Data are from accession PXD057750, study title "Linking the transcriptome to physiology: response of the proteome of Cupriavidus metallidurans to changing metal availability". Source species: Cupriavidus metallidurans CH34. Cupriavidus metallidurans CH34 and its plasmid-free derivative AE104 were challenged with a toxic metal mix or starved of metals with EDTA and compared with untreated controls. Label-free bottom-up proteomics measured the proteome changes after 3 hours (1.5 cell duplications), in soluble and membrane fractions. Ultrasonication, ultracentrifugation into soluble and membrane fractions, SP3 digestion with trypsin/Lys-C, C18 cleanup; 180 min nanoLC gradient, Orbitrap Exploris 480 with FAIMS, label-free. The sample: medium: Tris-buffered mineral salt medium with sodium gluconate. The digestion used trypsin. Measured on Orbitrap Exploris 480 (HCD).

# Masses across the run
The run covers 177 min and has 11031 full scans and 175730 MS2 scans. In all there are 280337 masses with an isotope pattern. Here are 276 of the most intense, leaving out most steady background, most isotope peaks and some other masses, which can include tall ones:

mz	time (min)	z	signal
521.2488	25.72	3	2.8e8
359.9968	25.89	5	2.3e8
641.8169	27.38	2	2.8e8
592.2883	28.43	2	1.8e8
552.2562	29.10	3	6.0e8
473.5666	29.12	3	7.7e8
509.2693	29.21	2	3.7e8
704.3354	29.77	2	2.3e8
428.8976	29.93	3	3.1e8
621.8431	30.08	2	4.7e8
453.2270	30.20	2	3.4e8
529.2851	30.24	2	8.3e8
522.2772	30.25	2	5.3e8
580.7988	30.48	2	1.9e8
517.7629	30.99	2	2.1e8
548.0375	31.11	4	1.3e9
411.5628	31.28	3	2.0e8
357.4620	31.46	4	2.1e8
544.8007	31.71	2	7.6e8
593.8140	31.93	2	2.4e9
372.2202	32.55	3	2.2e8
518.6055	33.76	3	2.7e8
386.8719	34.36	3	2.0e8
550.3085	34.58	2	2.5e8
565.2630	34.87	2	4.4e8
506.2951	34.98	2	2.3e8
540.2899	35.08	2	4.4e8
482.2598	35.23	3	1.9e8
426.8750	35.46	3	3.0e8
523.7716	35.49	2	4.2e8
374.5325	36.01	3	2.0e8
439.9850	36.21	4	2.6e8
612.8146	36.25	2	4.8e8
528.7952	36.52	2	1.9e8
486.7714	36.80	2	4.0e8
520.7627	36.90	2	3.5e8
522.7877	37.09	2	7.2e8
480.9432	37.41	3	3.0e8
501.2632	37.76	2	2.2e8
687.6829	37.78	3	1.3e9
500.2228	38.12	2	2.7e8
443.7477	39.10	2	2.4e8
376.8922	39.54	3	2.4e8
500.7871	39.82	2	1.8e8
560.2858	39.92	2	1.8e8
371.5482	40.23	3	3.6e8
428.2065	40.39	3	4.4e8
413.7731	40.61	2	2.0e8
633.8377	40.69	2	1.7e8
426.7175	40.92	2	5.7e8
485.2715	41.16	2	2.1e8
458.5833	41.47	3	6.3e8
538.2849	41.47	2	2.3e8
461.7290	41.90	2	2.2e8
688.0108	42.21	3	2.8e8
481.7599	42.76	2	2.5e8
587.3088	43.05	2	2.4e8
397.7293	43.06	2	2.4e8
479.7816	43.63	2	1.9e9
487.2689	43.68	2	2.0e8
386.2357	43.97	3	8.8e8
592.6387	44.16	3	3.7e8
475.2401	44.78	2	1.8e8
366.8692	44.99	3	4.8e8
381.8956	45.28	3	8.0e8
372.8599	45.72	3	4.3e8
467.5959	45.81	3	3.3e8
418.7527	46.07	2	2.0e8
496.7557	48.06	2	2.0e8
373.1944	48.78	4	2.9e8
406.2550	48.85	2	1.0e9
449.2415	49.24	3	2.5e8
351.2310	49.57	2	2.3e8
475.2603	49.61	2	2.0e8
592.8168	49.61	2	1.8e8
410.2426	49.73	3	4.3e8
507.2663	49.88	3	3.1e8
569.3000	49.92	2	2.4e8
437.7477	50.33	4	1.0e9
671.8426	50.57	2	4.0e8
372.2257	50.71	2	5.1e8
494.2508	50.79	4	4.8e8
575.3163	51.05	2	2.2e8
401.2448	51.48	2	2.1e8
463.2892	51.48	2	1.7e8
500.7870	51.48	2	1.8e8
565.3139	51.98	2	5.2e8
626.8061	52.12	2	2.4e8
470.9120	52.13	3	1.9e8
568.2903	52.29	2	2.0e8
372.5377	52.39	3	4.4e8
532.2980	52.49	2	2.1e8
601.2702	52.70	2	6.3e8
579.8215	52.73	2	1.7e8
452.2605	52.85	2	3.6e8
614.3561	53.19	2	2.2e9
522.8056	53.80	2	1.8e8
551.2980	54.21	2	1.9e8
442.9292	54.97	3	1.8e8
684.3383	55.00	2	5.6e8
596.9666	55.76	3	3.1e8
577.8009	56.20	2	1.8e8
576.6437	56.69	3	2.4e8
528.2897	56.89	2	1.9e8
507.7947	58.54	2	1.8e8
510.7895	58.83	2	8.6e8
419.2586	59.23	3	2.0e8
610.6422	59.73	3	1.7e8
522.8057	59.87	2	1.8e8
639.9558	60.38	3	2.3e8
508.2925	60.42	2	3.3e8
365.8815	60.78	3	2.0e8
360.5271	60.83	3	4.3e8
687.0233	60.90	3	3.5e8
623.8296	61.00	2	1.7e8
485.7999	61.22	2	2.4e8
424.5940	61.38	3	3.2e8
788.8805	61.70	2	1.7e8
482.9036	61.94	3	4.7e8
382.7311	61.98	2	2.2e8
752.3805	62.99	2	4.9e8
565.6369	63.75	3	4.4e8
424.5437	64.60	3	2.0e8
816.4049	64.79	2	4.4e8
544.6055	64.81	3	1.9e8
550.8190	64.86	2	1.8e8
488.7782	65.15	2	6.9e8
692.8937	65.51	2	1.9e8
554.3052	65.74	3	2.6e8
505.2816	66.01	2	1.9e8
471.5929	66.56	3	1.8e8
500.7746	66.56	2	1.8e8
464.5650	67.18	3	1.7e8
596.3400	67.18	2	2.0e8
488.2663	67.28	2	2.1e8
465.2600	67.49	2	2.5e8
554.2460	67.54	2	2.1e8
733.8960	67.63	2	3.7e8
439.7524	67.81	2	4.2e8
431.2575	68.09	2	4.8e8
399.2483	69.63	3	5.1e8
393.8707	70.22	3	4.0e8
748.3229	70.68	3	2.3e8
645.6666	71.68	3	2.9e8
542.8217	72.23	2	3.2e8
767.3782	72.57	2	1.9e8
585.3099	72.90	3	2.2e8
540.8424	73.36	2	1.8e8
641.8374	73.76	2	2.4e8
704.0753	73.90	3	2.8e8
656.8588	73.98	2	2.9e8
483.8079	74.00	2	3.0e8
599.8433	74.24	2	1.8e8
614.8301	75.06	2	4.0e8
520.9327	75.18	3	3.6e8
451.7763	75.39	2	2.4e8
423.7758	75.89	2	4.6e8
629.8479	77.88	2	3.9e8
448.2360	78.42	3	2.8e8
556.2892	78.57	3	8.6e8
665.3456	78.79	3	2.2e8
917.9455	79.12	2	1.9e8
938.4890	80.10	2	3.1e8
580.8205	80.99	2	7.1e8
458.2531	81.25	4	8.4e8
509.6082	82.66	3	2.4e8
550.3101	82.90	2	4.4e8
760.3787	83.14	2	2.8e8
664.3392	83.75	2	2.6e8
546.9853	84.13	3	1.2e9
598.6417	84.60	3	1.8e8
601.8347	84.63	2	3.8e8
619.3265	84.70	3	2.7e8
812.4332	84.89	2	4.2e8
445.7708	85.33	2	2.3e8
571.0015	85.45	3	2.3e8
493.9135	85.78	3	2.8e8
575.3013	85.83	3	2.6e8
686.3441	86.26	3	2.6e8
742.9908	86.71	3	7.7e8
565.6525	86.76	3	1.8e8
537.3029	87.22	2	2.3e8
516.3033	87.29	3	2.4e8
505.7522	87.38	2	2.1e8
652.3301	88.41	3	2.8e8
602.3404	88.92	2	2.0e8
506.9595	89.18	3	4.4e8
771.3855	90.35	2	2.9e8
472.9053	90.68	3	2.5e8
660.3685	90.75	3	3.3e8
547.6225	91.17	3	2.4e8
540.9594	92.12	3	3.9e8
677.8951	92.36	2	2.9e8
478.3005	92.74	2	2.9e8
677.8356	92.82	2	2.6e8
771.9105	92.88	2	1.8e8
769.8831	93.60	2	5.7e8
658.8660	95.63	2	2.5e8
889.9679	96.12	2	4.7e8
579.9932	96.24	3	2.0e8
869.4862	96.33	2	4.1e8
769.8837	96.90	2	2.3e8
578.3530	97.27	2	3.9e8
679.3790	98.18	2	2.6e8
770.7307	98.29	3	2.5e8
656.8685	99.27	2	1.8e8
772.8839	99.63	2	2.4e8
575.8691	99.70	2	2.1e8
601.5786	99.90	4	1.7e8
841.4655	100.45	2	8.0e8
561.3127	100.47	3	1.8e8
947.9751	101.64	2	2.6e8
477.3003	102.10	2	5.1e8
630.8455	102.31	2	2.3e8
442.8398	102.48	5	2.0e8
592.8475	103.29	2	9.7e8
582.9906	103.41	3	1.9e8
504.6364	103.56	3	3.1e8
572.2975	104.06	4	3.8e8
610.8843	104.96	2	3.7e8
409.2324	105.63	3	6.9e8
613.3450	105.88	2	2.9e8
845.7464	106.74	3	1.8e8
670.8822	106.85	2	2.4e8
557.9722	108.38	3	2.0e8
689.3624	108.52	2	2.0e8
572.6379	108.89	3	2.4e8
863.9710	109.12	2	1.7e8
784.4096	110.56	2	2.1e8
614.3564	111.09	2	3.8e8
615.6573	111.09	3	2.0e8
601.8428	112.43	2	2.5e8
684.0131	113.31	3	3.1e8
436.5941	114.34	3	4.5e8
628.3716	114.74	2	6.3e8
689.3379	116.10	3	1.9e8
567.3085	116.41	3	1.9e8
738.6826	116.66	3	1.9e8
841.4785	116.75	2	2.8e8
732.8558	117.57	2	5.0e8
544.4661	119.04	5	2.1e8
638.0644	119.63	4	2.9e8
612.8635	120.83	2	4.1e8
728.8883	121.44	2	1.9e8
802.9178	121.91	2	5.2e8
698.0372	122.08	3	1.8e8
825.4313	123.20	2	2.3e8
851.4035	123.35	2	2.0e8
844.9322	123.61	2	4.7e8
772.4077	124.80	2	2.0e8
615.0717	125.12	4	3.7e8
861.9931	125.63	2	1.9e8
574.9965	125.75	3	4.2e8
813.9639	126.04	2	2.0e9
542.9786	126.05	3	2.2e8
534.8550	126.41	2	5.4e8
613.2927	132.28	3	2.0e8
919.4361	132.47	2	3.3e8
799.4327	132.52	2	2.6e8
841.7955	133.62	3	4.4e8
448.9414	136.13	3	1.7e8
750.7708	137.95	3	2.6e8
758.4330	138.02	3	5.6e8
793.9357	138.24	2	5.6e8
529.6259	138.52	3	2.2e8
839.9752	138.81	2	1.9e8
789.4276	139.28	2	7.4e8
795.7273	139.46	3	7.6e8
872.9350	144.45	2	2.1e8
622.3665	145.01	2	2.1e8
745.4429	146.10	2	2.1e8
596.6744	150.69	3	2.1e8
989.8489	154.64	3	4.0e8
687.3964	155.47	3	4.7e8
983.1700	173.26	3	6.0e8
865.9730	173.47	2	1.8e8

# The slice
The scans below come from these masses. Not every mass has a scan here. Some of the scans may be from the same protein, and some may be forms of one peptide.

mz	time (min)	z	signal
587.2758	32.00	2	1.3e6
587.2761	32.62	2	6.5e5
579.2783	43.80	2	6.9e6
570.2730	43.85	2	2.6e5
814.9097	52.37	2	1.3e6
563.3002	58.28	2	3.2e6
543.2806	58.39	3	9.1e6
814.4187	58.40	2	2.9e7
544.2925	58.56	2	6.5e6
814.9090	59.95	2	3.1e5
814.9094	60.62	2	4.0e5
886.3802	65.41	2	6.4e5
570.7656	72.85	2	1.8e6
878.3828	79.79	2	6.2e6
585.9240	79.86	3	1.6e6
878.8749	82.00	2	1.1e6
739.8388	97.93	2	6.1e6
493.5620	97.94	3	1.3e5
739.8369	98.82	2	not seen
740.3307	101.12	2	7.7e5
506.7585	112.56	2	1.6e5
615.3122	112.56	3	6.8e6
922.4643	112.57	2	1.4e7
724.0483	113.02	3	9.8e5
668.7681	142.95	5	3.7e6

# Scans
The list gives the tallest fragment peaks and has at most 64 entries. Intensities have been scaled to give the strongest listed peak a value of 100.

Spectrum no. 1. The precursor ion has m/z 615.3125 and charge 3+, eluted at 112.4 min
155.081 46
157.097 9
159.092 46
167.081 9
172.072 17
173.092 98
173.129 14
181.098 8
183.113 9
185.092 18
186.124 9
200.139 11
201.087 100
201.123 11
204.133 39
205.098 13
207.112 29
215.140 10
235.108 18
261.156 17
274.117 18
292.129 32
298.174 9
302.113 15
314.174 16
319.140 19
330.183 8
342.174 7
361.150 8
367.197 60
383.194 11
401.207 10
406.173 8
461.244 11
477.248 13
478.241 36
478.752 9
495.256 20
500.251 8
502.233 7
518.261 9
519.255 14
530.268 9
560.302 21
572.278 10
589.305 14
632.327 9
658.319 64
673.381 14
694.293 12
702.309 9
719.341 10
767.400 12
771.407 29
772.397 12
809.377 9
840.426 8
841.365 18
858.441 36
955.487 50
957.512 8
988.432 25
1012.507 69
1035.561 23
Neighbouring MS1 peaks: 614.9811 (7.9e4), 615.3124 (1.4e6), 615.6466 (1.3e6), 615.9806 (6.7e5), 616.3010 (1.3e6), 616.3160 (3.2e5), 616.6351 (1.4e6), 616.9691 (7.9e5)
Possible peptides:
  AEISFGNIGPSLYQYGK - confident, 99%
From: Sulfur oxidation protein (SoxX) (soxX, Q1LHT5)
Peak identities:
155.081: int. GP
157.097: int. PS-CO
167.081: int. PS-H2O
172.072: int. GN
173.092: a2+
173.129: int. IS-CO
183.113: int. IS-H2O
185.092: int. PS
186.124: y2-H2O+
201.087: b2+
201.123: int. IS
204.133: y2+
205.098: int. FG
207.112: int. SF-CO
235.108: int. SF
292.129: int. YQ
298.174: int. PSL
314.174: b3+
319.140: int. FGN
342.174: int. GNIG
367.197: y3+
383.194: b4-H2O+
401.207: b4+
406.173: int. SFGN
477.248: y4-H2O+
478.241: y8++
495.256: y4+
530.268: b5-H2O+
658.319: y5+
702.309: b7-NH3+
719.341: b7+
771.407: y6+
840.426: y7-H2O+
858.441: y7+
955.487: y8+
1012.507: y9+

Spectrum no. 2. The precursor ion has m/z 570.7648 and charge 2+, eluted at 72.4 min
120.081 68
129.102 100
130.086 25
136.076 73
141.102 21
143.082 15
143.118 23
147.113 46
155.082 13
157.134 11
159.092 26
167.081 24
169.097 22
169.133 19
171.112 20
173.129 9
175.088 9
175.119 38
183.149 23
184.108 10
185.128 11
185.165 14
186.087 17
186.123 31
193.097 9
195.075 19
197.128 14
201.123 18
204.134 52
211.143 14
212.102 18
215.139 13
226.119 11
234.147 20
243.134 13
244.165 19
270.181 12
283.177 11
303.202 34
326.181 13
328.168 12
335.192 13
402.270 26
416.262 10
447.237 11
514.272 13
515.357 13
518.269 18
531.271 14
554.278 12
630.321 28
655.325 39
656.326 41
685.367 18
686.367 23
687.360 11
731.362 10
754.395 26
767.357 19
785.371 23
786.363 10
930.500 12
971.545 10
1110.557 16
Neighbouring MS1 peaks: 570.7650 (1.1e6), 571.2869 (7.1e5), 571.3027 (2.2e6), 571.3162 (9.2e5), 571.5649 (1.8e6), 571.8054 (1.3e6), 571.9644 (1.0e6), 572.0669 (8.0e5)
Possible peptides:
  (-17.03)-QMIESSFTSK - confident, 99%
From: Sulfur oxidation protein (SoxX) (soxX, Q1LHT5)
Peak identities:
120.081: immonium F
129.102: y1-H2O+
130.086: y1-NH3+
147.113: y1+
234.147: y2+
328.168: a3+
335.192: y3+
656.326: y6+
767.357: y7-H2O+
785.371: y7+

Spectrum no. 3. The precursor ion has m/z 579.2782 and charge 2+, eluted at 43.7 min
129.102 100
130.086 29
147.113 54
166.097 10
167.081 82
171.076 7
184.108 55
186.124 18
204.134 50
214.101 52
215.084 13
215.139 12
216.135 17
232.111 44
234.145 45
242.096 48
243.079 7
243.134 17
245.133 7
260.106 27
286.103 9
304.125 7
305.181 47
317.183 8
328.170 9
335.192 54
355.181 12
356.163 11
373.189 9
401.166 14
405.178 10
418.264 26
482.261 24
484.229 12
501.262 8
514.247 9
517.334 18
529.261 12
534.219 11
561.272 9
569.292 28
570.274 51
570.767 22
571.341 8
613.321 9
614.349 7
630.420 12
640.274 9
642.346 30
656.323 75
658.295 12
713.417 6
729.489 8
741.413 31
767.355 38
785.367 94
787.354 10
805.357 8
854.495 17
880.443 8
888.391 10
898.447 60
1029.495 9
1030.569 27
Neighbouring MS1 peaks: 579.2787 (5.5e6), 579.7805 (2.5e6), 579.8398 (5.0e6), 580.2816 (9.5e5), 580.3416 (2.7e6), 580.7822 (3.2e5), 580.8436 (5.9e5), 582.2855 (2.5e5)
Relative to scan 2, the neutral mass is about 17.03 Da heavier. Shared peaks include scan 2's y1+, y2+, y3+, y6+ and y7+.
Possible peptides:
  QMIESSFTSK - confident, 99%
From: Sulfur oxidation protein (SoxX) (soxX, Q1LHT5)
Peak identities:
129.102: y1-H2O+
130.086: y1-NH3+
147.113: y1+
215.139: int. IE-CO
216.135: y2-H2O+
232.111: a2+
234.145: y2+
242.096: b2-H2O+
243.079: b2-NH3+
243.134: int. IE
245.133: int. MI
260.106: b2+
317.183: y3-H2O+
335.192: y3+
355.181: b3-H2O+
356.163: b3-NH3+
373.189: b3+
482.261: y4+
569.292: y5+
570.274: precursor-H2O++
570.767: precursor-NH3++
656.323: y6+
767.355: y7-H2O+
785.367: y7+
805.357: b7-H2O+
880.443: y8-H2O+
898.447: y8+
1029.495: y9+
Further peaks fit a co-eluting peptide: KGDEVIVLTGK [z=2] - b2+ 186.124, y2+ 204.134, y3+ 305.181, y4+ 418.264, y5+ 517.334, b5+ 529.261, y6+ 630.420, b6+ 642.346, y7+ 729.489, b7+ 741.413, b8+ 854.495

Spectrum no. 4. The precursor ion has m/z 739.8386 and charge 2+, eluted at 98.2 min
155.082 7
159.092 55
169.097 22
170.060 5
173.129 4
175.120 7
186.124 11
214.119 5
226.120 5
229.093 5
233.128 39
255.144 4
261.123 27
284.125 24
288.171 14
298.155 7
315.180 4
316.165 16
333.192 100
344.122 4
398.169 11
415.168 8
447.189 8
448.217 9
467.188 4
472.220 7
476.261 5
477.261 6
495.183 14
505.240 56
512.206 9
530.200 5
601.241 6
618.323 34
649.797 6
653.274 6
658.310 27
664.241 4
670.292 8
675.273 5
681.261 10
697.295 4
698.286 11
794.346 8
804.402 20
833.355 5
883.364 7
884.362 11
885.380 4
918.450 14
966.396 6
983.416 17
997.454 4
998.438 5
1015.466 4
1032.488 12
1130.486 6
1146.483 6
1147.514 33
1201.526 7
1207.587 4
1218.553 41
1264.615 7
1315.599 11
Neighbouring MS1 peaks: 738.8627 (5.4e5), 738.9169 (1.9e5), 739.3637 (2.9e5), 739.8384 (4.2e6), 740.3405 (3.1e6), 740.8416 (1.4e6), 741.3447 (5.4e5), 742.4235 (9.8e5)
Possible peptides:
  YPADNNWLGDWK - confident, 99%
From: Sulfur oxidation protein (SoxX) (soxX, Q1LHT5)
Peak identities:
159.092: immonium W
169.097: int. PA
229.093: int. NN
233.128: a2+
261.123: b2+
284.125: int. PAD
315.180: y2-H2O+
316.165: y2-NH3+
333.192: y2+
344.122: int. DNN
398.169: int. PADN
447.189: b4+
448.217: y3+
472.220: int. WLGD
505.240: y4+
512.206: int. PADNN
530.200: int. DNNW
618.323: y5+
649.797: y11-NH3++
658.310: y11++
675.273: b6+
698.286: int. PADNNW
804.402: y6+
918.450: y7+
1015.466: y8-NH3+
1032.488: y8+
1130.486: y9-NH3+
1146.483: b10+
1147.514: y9+
1201.526: y10-NH3+
1218.553: y10+
1315.599: y11+

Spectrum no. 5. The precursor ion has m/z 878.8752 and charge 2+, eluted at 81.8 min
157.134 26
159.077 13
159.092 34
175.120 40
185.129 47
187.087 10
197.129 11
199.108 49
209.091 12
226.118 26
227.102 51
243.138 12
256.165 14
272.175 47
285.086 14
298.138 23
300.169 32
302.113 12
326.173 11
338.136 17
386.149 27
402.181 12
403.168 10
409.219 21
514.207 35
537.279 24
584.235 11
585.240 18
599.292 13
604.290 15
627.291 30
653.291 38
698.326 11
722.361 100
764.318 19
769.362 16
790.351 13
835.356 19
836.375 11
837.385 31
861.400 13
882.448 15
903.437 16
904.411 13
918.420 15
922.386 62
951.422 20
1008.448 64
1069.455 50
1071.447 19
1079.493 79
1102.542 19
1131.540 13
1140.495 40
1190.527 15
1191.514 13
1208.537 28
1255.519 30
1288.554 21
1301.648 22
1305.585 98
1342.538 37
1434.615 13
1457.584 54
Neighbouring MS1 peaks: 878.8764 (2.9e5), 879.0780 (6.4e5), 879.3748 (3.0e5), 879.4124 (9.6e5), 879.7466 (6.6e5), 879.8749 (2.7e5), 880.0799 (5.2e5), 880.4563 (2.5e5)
Possible peptides:
  IWDSN(+0.98)AFSAC(+57.02)SNMPR - confident, 99%
From: Sulfur oxidation protein (SoxX) (soxX, Q1LHT5)
Peak identities:
159.092: immonium W
175.120: y1+
272.175: y2+
300.169: b2+
604.290: y5+
764.318: y6+
835.356: b7+
922.386: b8+
1069.455: y9+
1140.495: y10+
1255.519: y11+
1342.538: y12+
1457.584: y13+

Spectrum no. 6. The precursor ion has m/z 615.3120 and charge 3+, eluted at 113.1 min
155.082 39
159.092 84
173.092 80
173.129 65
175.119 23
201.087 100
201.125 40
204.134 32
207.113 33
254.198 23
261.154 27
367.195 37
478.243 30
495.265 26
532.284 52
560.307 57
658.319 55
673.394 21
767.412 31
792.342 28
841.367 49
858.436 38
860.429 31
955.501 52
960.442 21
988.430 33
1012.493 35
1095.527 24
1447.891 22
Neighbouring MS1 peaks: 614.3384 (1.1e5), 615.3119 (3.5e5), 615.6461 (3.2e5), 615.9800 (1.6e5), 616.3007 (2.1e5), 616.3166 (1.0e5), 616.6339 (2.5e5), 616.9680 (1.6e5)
The same precursor as scan 1. Shared peaks include scan 1's y2+, y3+, y4+, y5+, y7+, y8+, y8++ and y9+.
Possible peptides:
  AEISFGNIGPSLYQYGK - confident, 99%
From: Sulfur oxidation protein (SoxX) (soxX, Q1LHT5)
Peak identities:
155.082: int. GP
173.092: a2+
173.129: int. IS-CO
201.087: b2+
201.125: int. IS
204.134: y2+
367.195: y3+
478.243: y8++
495.265: y4+
658.319: y5+
858.436: y7+
955.501: y8+
1012.493: y9+

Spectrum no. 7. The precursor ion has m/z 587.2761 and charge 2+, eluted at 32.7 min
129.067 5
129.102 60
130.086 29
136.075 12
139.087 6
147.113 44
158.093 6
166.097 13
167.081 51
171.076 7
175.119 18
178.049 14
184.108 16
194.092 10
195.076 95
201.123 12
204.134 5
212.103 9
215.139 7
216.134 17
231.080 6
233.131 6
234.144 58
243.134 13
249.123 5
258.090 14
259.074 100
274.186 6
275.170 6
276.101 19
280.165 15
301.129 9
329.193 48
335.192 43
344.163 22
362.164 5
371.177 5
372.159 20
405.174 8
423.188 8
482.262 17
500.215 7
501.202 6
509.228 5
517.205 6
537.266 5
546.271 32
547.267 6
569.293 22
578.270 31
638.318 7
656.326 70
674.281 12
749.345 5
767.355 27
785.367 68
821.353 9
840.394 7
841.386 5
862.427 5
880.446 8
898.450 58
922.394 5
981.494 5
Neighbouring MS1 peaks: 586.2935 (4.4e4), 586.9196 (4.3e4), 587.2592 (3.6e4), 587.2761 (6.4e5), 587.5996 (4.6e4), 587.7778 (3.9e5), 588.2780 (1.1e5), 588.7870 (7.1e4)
Relative to scan 3, the neutral mass is about 16.00 Da heavier. Shared peaks include that scan's y1+, y2+, y3+, y4+, y5+, y6+, y7+ and y8+. Moved by the same mass: that scan's b2+ to 276.101.
Possible peptides:
  QM(+15.99)IESSFTSK - confident, 99%
From: Sulfur oxidation protein (SoxX) (soxX, Q1LHT5)
Peak identities:
129.102: y1-H2O+
130.086: y1-NH3+
147.113: y1+
212.103: b2-CH4SO+
215.139: int. IE-CO
216.134: y2-H2O+
234.144: y2+
243.134: int. IE
249.123: int. FT
258.090: b2-H2O+
259.074: b2-NH3+
276.101: b2+
335.192: y3+
371.177: b3-H2O+
372.159: b3-NH3+
423.188: int. SSFT
482.262: y4+
500.215: b4-H2O+
501.202: b4-NH3+
569.293: y5+
578.270: precursor-H2O++
638.318: y6-H2O+
656.326: y6+
674.281: b6-H2O+
767.355: y7-H2O+
785.367: y7+
821.353: b7-H2O+
880.446: y8-H2O+
898.450: y8+
922.394: b8-H2O+
981.494: y9-CH4SO+

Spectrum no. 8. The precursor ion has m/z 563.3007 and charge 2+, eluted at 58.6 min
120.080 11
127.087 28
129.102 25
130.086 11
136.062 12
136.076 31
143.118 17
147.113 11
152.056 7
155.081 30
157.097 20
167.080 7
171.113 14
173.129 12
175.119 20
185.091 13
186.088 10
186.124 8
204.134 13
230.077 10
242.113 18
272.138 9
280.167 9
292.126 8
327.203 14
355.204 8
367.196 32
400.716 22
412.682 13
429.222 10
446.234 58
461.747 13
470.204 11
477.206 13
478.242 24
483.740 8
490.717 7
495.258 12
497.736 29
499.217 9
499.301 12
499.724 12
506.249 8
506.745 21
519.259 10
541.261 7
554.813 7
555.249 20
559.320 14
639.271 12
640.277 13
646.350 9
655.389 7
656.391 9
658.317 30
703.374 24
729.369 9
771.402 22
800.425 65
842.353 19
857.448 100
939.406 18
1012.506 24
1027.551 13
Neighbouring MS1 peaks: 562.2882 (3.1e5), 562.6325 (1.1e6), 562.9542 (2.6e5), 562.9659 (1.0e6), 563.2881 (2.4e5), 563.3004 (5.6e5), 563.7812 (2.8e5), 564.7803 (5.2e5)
Against scan 6, the neutral mass is about 718.33 Da lighter. Shared peaks include that scan's y2+, y3+, y4+, y5+, y8++ and y9+.
Possible peptides:
  IGPSLYQYGK - confident, 99%
From: Sulfur oxidation protein (SoxX) (soxX, Q1LHT5)
Peak identities:
129.102: y1-H2O+
130.086: y1-NH3+
136.076: immonium Y
143.118: a2+
147.113: y1+
171.113: b2+
186.124: y2-H2O+
204.134: y2+
242.113: int. GPS
367.196: y3+
478.242: y8++
495.258: y4+
658.317: y5+
771.402: y6+
1012.506: y9+

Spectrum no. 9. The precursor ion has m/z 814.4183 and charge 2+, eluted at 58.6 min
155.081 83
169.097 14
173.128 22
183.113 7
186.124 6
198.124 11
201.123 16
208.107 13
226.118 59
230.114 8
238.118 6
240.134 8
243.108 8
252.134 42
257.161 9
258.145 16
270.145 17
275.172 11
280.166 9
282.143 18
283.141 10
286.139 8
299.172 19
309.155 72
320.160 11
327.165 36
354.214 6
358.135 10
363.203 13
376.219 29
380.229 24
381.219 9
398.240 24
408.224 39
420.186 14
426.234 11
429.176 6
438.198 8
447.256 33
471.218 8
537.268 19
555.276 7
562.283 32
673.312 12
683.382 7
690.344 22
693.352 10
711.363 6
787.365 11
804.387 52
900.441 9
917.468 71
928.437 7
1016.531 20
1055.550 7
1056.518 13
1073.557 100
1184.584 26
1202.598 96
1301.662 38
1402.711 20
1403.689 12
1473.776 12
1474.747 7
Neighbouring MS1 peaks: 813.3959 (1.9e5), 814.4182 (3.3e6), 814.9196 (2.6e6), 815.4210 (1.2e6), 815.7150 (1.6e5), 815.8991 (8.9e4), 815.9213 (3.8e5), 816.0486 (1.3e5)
Possible peptides:
  GPATVEGVLNQDATQK - confident, 99%
From: Sulfur oxidation protein (SoxX) (soxX, Q1LHT5)
Peak identities:
155.081: b2+
169.097: int. PA
173.128: int. TV-CO
183.113: int. TV-H2O
198.124: a3+
201.123: int. TV
208.107: b3-H2O+
226.118: b3+
230.114: int. TQ
243.108: int. NQ
252.134: int. PAT-H2O
257.161: y2-H2O+
258.145: y2-NH3+
270.145: int. PAT
275.172: y2+
286.139: int. VEG
299.172: a4+
309.155: b4-H2O+
327.165: b4+
358.135: int. NQD
376.219: y3+
398.240: a5+
408.224: b5-H2O+
426.234: b5+
429.176: int. NQDA
447.256: y4+
471.218: int. LNQD
537.268: b6-H2O+
555.276: b6+
562.283: y5+
673.312: y6-NH3+
690.344: y6+
693.352: b8-H2O+
711.363: b8+
787.365: y7-NH3+
804.387: y7+
900.441: y8-NH3+
917.468: y8+
1016.531: y9+
1055.550: y10-H2O+
1073.557: y10+
1184.584: y11-H2O+
1202.598: y11+
1301.662: y12+
1402.711: y13+

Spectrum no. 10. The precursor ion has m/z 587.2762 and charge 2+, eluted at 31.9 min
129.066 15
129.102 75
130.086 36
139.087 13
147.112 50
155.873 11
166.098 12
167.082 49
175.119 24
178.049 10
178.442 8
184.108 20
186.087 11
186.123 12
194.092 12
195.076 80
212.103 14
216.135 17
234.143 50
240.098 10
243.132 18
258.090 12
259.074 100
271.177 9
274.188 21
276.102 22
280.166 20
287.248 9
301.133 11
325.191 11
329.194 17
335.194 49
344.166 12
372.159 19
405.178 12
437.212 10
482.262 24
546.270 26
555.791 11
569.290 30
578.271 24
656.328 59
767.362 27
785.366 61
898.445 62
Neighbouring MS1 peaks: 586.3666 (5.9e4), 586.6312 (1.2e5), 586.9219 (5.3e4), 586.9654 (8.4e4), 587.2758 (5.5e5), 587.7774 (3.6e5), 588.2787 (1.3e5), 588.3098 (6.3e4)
The same precursor as scan 7. Shared peaks include scan 7's y1+, y2+, y3+, y4+, y5+, y6+, y7+ and y8+.
Possible peptides:
  QM(+15.99)IESSFTSK - confident, 99%
From: Sulfur oxidation protein (SoxX) (soxX, Q1LHT5)
Peak identities:
129.102: y1-H2O+
130.086: y1-NH3+
147.112: y1+
212.103: b2-CH4SO+
216.135: y2-H2O+
234.143: y2+
243.132: int. IE
258.090: b2-H2O+
259.074: b2-NH3+
276.102: b2+
335.194: y3+
372.159: b3-NH3+
482.262: y4+
569.290: y5+
578.271: precursor-H2O++
656.328: y6+
767.362: y7-H2O+
785.366: y7+
898.445: y8+

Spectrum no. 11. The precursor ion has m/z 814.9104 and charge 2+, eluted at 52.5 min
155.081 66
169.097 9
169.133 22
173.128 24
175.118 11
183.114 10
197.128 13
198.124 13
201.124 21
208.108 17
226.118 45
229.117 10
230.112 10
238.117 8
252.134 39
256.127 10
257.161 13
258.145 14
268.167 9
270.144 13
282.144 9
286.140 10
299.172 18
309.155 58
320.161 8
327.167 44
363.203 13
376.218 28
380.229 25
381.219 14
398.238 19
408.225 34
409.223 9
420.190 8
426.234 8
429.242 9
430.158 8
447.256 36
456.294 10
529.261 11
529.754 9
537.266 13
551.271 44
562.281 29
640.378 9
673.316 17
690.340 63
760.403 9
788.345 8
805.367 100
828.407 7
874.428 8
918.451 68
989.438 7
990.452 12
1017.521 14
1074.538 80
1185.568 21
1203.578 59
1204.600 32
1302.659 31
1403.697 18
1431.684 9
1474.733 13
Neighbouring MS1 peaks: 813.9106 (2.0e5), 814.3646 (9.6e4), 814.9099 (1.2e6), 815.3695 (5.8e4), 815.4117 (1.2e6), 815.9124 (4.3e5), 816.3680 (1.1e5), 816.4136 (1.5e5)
Compared with scan 9, this peptide measures about 0.98 Da heavier. Recurring here: that scan's b2+, b3+, b4+, b5+, y3+, y4+, y5+ and y6+. Moved by the same mass: that scan's y7+ to 805.367, y8+ to 918.451, y9+ to 1017.521, y10+ to 1074.538, y11+ to 1203.578.
Possible peptides:
  GPATVEGVLN(+0.98)QDATQK - confident, 98%
From: Sulfur oxidation protein (SoxX) (soxX, Q1LHT5)
Peak identities:
155.081: b2+
169.097: int. PA
173.128: int. TV-CO
183.114: int. TV-H2O
198.124: a3+
201.124: int. TV
208.108: b3-H2O+
226.118: b3+
229.117: int. VE
230.112: int. TQ
252.134: int. PAT-H2O
257.161: y2-H2O+
258.145: y2-NH3+
270.144: int. PAT
286.140: int. VEG
299.172: a4+
309.155: b4-H2O+
327.167: b4+
376.218: y3+
398.238: a5+
408.225: b5-H2O+
426.234: b5+
429.242: y4-H2O+
430.158: int. N(+0.98)QDA
447.256: y4+
529.261: y10-NH3++
537.266: b6-H2O+
562.281: y5+
673.316: y6-NH3+
690.340: y6+
788.345: y7-NH3+
805.367: y7+
918.451: y8+
1017.521: y9+
1074.538: y10+
1185.568: y11-H2O+
1203.578: y11+
1302.659: y12+
1403.697: y13+
1474.733: y14+

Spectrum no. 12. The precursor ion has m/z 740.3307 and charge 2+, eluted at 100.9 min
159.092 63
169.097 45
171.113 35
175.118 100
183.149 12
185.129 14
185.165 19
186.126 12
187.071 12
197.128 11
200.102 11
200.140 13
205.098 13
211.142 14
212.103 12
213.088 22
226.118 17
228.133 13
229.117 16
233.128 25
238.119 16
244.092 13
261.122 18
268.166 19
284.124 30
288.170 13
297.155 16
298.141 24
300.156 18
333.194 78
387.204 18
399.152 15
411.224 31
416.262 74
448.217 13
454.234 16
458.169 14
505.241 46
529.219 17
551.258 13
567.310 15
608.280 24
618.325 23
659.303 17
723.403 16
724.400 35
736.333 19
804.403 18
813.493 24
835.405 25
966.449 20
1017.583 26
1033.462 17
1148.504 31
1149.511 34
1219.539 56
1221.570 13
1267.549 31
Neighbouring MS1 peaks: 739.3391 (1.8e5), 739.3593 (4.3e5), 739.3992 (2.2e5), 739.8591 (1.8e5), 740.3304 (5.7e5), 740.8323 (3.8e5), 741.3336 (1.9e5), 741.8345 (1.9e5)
Compared with scan 4, this peptide measures about 0.98 Da heavier. Shared peaks include scan 4's b2+, y2+, y3+, y4+, y5+ and y6+. Shifted by that mass: scan 4's y8+ to 1033.462, y9+ to 1148.504, y10+ to 1219.539.
Possible peptides:
  YPADNN(+0.98)WLGDWK - tentative, 50%
  YPADN(+0.98)NWLGDWK - tentative, 50%
Same sequence; the site is what is uncertain.
From: Sulfur oxidation protein (SoxX) (soxX, Q1LHT5)
Peak identities for the leading candidate:
159.092: immonium W
233.128: a2+
261.122: b2+
284.124: int. PAD
333.194: y2+
448.217: y3+
505.241: y4+
618.325: y5+
804.403: y6+
1033.462: y8+
1148.504: y9+
1149.511: y9+ isotope
1219.539: y10+

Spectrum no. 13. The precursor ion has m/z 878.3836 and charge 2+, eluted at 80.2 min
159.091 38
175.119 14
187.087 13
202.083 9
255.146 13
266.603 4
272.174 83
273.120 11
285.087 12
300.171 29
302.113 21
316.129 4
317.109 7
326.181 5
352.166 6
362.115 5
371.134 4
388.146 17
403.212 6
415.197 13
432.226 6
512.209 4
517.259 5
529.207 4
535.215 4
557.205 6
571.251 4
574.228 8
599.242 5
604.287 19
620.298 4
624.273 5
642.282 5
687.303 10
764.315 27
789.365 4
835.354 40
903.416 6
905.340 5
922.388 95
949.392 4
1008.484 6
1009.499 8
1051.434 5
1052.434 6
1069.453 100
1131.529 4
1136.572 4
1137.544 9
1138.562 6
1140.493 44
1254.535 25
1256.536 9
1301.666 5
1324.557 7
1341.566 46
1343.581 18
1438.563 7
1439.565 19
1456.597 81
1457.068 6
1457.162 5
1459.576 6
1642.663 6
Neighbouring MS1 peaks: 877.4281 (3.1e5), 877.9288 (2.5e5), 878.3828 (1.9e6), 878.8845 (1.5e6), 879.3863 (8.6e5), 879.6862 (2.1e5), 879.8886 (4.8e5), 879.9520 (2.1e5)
Relative to scan 5, this peptide measures about 0.98 Da lighter. Shared peaks include scan 5's b2+, y1+, y2+, y5+, y6+, y9+ and y10+. Shifted by that mass: scan 5's y11+ to 1254.535, y12+ to 1341.566, y13+ to 1456.597.
Possible peptides:
  IWDSNAFSAC(+57.02)SNMPR - confident, 99%
From: Sulfur oxidation protein (SoxX) (soxX, Q1LHT5)
Peak identities:
159.091: immonium W
175.119: y1+
202.083: int. SN
255.146: y2-NH3+
272.174: y2+
273.120: int. SNA
300.171: b2+
302.113: int. WD
317.109: int. DSN
362.115: int. C(+57.02)SN
388.146: int. DSNA
403.212: y3+
415.197: b3+
517.259: y4+
599.242: b5-NH3+
604.287: y5+
687.303: b6+
764.315: y6+
835.354: y7+
922.388: y8+
1052.434: y9-NH3+
1069.453: y9+
1140.493: y10+
1254.535: y11+
1341.566: y12+
1439.565: y13-NH3+
1456.597: y13+
1642.663: y14+

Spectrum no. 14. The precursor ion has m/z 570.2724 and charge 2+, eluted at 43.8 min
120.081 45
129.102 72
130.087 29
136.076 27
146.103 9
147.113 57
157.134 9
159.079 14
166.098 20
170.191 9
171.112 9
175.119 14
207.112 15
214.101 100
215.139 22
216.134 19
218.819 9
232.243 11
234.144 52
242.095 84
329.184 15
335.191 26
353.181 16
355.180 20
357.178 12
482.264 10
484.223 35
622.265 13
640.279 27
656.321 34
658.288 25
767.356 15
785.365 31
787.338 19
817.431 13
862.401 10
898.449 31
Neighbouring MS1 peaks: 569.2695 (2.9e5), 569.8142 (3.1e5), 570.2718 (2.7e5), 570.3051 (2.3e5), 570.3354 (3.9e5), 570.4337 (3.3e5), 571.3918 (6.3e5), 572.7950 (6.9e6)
Possible peptides: unknown

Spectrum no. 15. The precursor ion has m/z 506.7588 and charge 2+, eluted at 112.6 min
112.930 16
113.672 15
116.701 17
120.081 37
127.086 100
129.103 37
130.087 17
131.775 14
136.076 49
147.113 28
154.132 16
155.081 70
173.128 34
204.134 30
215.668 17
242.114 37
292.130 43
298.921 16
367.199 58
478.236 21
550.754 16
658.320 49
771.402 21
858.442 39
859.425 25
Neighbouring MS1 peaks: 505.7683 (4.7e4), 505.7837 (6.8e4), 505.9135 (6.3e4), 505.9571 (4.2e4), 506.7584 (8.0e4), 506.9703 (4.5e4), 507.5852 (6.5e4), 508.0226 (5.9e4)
Against scan 8, this peptide measures about 113.08 Da lighter. The peaks in common include that scan's y1+, y2+, y3+, y5+ and y6+.
Possible peptides:
  GPSLYQYGK - confident, 99%
From: Sulfur oxidation protein (SoxX) (soxX, Q1LHT5)
Peak identities:
127.086: a2+
129.103: y1-H2O+
130.087: y1-NH3+
136.076: immonium Y
147.113: y1+
155.081: b2+
204.134: y2+
242.114: b3+
292.130: int. YQ
367.199: y3+
478.236: y4-NH3+
658.320: y5+
771.402: y6+
858.442: y7+

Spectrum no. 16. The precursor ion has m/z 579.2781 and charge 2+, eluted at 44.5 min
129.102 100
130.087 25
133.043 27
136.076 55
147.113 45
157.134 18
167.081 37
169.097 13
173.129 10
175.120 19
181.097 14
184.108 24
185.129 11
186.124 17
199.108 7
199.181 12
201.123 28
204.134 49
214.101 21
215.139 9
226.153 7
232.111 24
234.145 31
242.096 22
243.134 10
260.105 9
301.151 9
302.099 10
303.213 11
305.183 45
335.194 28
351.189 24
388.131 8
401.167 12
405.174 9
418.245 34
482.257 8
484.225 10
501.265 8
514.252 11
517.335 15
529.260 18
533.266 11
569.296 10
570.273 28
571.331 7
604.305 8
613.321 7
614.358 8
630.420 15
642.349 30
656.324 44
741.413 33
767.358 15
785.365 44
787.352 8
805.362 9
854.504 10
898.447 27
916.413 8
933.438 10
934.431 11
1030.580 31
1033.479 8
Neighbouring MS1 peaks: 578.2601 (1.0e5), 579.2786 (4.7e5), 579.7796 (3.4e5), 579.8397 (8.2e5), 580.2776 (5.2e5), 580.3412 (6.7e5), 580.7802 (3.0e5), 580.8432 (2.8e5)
Same precursor as scan 3. Recurring here: that scan's y1+, y2+, y3+, y4+, y5+, y6+, y7+ and y8+.
Possible peptides:
  QMIESSFTSK - confident, 99%
From: Sulfur oxidation protein (SoxX) (soxX, Q1LHT5)
Peak identities:
129.102: y1-H2O+
130.087: y1-NH3+
147.113: y1+
232.111: a2+
234.145: y2+
242.096: b2-H2O+
260.105: b2+
335.194: y3+
482.257: y4+
484.225: b4-H2O+
569.296: y5+
570.273: precursor-H2O++
656.324: y6+
767.358: y7-H2O+
785.365: y7+
805.362: b7-H2O+
898.447: y8+
Further peaks fit a co-eluting peptide: KGDEVIVLTGK [z=2] - b2+ 186.124, y2+ 204.134, b3+ 301.151, y3+ 305.183, y5+ 517.335, b5+ 529.260, y6+ 630.420, b6+ 642.349, b7+ 741.413, y10+ 1030.580

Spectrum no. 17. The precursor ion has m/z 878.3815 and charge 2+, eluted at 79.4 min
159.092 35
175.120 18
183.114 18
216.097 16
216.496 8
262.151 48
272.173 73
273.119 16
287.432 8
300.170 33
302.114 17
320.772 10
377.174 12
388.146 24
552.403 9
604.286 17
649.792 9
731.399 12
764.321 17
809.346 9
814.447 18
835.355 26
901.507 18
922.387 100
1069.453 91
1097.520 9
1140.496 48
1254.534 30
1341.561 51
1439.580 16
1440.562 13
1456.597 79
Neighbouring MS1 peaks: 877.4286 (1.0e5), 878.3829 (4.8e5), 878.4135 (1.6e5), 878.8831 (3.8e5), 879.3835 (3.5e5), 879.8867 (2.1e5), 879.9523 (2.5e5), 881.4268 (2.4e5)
The same precursor as scan 13. The peaks in common include scan 13's y6+, y7+, y8+, y9+, y10+, y11+, y12+ and y13+.
Possible peptides:
  IWDSNAFSAC(+57.02)SNMPR - confident, 99%
From: Sulfur oxidation protein (SoxX) (soxX, Q1LHT5)
Peak identities:
159.092: immonium W
175.120: y1+
272.173: y2+
273.119: int. SNA
300.170: b2+
302.114: int. WD
388.146: int. DSNA
604.286: y5+
764.321: y6+
835.355: y7+
922.387: y8+
1069.453: y9+
1140.496: y10+
1254.534: y11+
1341.561: y12+
1439.580: y13-NH3+
1456.597: y13+

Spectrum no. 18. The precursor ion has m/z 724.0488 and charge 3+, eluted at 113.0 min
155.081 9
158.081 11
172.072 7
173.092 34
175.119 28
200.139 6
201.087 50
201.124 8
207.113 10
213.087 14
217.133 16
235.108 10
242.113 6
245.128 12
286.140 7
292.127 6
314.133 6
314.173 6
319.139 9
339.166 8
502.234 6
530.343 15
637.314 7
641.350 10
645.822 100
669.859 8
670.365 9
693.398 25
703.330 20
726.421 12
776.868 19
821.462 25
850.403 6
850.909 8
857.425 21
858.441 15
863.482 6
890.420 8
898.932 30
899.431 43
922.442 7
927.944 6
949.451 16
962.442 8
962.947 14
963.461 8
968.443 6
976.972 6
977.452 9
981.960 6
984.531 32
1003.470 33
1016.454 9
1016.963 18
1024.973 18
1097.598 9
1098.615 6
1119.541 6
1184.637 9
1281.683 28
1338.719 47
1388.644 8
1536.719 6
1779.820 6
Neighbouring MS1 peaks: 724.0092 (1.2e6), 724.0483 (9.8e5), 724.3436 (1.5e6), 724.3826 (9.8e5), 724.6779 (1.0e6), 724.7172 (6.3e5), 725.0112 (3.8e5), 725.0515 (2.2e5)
Against scan 1, the neutral mass is about 326.21 Da heavier. Shared peaks include that scan's b2+ and b3+. Moved by the same mass: scan 1's y2+ to 530.343 (y4+ here), y3+ to 693.398 (y5+ here), y4+ to 821.462 (y6+ here), y5+ to 984.531 (y7+ here), y6+ to 1097.598 (y8+ here).
Possible peptides:
  AEISFGNIGPSLYQYGK(+57.02)LR - leaning, 70%
From: Sulfur oxidation protein (SoxX) (soxX, Q1LHT5), if the peptide is right
Peak identities:
173.092: a2+
175.119: y1+
201.087: b2+
242.113: int. GPS
292.127: int. SFG
314.173: b3+
319.139: int. FGN
530.343: y4+
641.350: y10++
669.859: y11++
670.365: y11++ isotope
693.398: y5+
821.462: y6+
984.531: y7+
1097.598: y8+
1184.637: y9+
1281.683: y10+
1338.719: y11+

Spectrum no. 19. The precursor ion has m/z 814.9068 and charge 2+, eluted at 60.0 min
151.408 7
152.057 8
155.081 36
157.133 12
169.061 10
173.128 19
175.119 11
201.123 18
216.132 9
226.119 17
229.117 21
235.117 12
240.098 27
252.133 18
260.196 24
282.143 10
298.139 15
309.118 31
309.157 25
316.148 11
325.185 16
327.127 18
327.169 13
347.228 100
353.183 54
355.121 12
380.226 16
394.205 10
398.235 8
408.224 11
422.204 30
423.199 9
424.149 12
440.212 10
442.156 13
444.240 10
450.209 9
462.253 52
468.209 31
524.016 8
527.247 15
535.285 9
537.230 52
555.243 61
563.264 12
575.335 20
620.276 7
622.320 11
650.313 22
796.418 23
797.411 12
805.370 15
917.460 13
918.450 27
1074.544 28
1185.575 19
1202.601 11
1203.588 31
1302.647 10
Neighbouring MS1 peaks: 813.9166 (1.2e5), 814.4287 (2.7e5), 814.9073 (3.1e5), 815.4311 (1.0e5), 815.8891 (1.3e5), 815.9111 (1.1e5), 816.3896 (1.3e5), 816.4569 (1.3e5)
Same precursor as scan 11, but 7 min later. A modification may sit on another residue here, which would move the fragments between the two sites. Recurring here: that scan's b2+, b3+, b4+, y7+, y8+, y10+, y11+ and y12+.
Possible peptides:
  GPATVEGVLNQDATQ(+0.98)K - tentative, 60%
  GPATVEGVLN(+0.98)QDATQK - doubtful, 25%
  GPATVEGVLNQ(+0.98)DATQK - doubtful, 5%
Same sequence; the site is what is uncertain.
From: Sulfur oxidation protein (SoxX) (soxX, Q1LHT5)
Peak identities for the leading candidate:
155.081: b2+
226.119: b3+
309.157: b4-H2O+
327.169: b4+
408.224: b5-H2O+
563.264: y5+
805.370: y7+
918.450: y8+
1074.544: y10+
1185.575: y11-H2O+
1203.588: y11+
1302.647: y12+

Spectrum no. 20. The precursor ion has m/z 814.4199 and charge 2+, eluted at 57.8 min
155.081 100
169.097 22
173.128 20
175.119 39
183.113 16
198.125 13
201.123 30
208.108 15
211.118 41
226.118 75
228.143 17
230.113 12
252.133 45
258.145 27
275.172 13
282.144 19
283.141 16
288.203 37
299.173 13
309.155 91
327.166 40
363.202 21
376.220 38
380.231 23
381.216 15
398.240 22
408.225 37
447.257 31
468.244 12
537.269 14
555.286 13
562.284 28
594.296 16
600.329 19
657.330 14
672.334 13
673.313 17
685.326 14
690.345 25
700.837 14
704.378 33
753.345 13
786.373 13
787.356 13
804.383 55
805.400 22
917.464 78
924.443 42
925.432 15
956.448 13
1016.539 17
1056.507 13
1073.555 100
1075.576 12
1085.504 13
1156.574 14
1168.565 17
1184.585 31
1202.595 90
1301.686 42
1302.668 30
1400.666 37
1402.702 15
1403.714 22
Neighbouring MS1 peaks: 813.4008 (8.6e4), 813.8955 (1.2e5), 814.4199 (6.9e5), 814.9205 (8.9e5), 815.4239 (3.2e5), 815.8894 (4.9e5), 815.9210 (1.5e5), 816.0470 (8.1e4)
Same precursor as scan 9. Recurring here: scan 9's y6+, y7+, y8+, y9+, y10+, y11+, y12+ and y13+.
Possible peptides:
  GPATVEGVLNQDATQK - confident, 99%
From: Sulfur oxidation protein (SoxX) (soxX, Q1LHT5)
Peak identities:
155.081: b2+
169.097: int. PA
173.128: int. TV-CO
183.113: int. TV-H2O
198.125: a3+
201.123: int. TV
208.108: b3-H2O+
226.118: b3+
230.113: int. TQ
258.145: y2-NH3+
275.172: y2+
299.173: a4+
309.155: b4-H2O+
327.166: b4+
376.220: y3+
408.225: b5-H2O+
447.257: y4+
537.269: b6-H2O+
555.286: b6+
562.284: y5+
594.296: b7-H2O+
672.334: y6-H2O+
673.313: y6-NH3+
690.345: y6+
786.373: y7-H2O+
787.356: y7-NH3+
804.383: y7+
805.400: precursor-H2O++
917.464: y8+
1016.539: y9+
1073.555: y10+
1184.585: y11-H2O+
1202.595: y11+
1301.686: y12+
1402.702: y13+
1403.714: y13+ isotope

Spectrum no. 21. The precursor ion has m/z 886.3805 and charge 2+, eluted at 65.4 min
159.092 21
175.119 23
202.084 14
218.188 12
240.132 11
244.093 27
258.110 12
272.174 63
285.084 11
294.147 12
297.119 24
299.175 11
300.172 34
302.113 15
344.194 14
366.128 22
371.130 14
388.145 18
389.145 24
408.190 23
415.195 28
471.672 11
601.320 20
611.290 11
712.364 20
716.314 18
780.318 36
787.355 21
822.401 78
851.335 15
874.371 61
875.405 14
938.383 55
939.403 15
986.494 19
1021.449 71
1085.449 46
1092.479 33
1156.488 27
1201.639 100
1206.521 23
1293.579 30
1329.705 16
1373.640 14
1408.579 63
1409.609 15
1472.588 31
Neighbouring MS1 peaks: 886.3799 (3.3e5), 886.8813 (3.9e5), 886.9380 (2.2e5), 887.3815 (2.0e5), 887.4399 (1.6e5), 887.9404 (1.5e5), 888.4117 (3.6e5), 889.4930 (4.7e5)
Relative to scan 13, this peptide measures about 15.99 Da heavier. The peaks in common include scan 13's b2+, b3+, y1+ and y2+. Shifted by that mass: that scan's y6+ to 780.318, y7+ to 851.335, y8+ to 938.383, y9+ to 1085.449, y10+ to 1156.488.
Possible peptides:
  IWDSNAFSAC(+57.02)SNM(+15.99)PR - confident, 99%
From: Sulfur oxidation protein (SoxX) (soxX, Q1LHT5)
Peak identities:
159.092: immonium W
175.119: y1+
272.174: y2+
300.172: b2+
388.145: int. DSNA
389.145: int. WDS
415.195: b3+
716.314: y6-CH4SO+
780.318: y6+
787.355: y7-CH4SO+
851.335: y7+
938.383: y8+
1021.449: y9-CH4SO+
1085.449: y9+
1156.488: y10+
1472.588: y13+

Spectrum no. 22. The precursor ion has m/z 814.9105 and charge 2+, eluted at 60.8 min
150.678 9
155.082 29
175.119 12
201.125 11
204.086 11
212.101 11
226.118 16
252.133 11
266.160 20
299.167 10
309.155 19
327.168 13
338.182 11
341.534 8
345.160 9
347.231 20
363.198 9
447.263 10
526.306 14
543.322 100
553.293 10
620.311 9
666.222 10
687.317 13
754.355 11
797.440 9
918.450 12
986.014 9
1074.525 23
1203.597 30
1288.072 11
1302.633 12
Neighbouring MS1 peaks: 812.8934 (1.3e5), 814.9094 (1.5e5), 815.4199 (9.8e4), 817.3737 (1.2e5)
The same precursor as scan 11, but 8 min later. Recurring here: that scan's b2+, b3+, b4+, y4+, y8+, y10+, y11+ and y12+.
Possible peptides:
  GPATVEGVLN(+0.98)QDATQK - leaning, 65%
  GPATVEGVLNQ(+0.98)DATQK - doubtful, 15%
Same sequence; the site is what is uncertain.
From: Sulfur oxidation protein (SoxX) (soxX, Q1LHT5)
Peak identities for the leading candidate:
155.082: b2+
226.118: b3+
309.155: b4-H2O+
327.168: b4+
447.263: y4+
918.450: y8+
1074.525: y10+
1203.597: y11+
1302.633: y12+

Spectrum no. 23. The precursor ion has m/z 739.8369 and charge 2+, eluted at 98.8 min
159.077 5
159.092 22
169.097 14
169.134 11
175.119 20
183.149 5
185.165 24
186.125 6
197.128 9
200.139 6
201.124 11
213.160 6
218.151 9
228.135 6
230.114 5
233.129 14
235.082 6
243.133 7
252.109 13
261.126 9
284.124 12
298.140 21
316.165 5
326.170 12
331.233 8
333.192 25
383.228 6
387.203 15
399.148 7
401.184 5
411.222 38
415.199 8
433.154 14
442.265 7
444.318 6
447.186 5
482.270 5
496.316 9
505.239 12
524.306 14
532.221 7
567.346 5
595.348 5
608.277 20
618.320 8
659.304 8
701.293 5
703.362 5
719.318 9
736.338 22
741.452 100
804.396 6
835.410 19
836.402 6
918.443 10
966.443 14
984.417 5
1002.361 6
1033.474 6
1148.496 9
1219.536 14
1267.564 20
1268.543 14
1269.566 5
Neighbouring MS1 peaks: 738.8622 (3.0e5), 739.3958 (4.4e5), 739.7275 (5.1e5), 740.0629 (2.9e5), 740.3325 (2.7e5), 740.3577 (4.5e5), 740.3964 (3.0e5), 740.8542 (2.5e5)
The same precursor as scan 4. Shared peaks include scan 4's b2+, b4+, y2+, y4+, y5+, y6+ and y7+.
Possible peptides:
  YPADNNWLGDWK - confident, 99%
From: Sulfur oxidation protein (SoxX) (soxX, Q1LHT5)
Peak identities:
159.092: immonium W
233.129: a2+
261.126: b2+
316.165: y2-NH3+
333.192: y2+
447.186: b4+
505.239: y4+
618.320: y5+
804.396: y6+
918.443: y7+

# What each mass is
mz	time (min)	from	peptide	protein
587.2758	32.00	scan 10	QM(+15.99)IESSFTSK	soxX
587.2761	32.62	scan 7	QM(+15.99)IESSFTSK	soxX
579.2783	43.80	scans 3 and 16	QMIESSFTSK	soxX
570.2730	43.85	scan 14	unknown	-
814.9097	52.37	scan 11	GPATVEGVLN(+0.98)QDATQK	soxX
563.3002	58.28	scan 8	IGPSLYQYGK	soxX
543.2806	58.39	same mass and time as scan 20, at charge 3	GPATVEGVLNQDATQK	soxX
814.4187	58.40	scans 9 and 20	GPATVEGVLNQDATQK	soxX
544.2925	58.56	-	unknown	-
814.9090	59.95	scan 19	GPATVEGVLNQDATQ(+0.98)K (site uncertain)	soxX
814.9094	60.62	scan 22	GPATVEGVLN(+0.98)QDATQK (site uncertain)	soxX
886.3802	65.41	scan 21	IWDSNAFSAC(+57.02)SNM(+15.99)PR	soxX
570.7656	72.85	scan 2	(-17.03)-QMIESSFTSK	soxX
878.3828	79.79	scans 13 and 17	IWDSNAFSAC(+57.02)SNMPR	soxX
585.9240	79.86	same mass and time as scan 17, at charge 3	IWDSNAFSAC(+57.02)SNMPR	soxX
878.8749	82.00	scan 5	IWDSN(+0.98)AFSAC(+57.02)SNMPR	soxX
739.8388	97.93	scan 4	YPADNNWLGDWK	soxX
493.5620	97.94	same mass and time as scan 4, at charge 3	YPADNNWLGDWK	soxX
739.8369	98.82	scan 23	YPADNNWLGDWK	soxX
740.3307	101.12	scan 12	YPADNN(+0.98)WLGDWK (site uncertain)	soxX
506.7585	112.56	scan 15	GPSLYQYGK	soxX
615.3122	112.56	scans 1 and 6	AEISFGNIGPSLYQYGK	soxX
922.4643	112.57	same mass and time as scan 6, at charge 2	AEISFGNIGPSLYQYGK	soxX
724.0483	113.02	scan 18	AEISFGNIGPSLYQYGK(+57.02)LR (uncertain)	soxX, if the peptide is right
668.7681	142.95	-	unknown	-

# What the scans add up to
- Scans 1, 2, 3, 4, 5, 6, 7, 8, 9, 10, 11, 12, 13, 15, 16, 17, 19, 20, 21, 22 and 23: 7 peptides of Sulfur oxidation protein (SoxX) (soxX, Q1LHT5). These scans cover residues 46-71, 100-111, 146-162 and 178-192 of its 220 residues. Scan 18 may belong here too.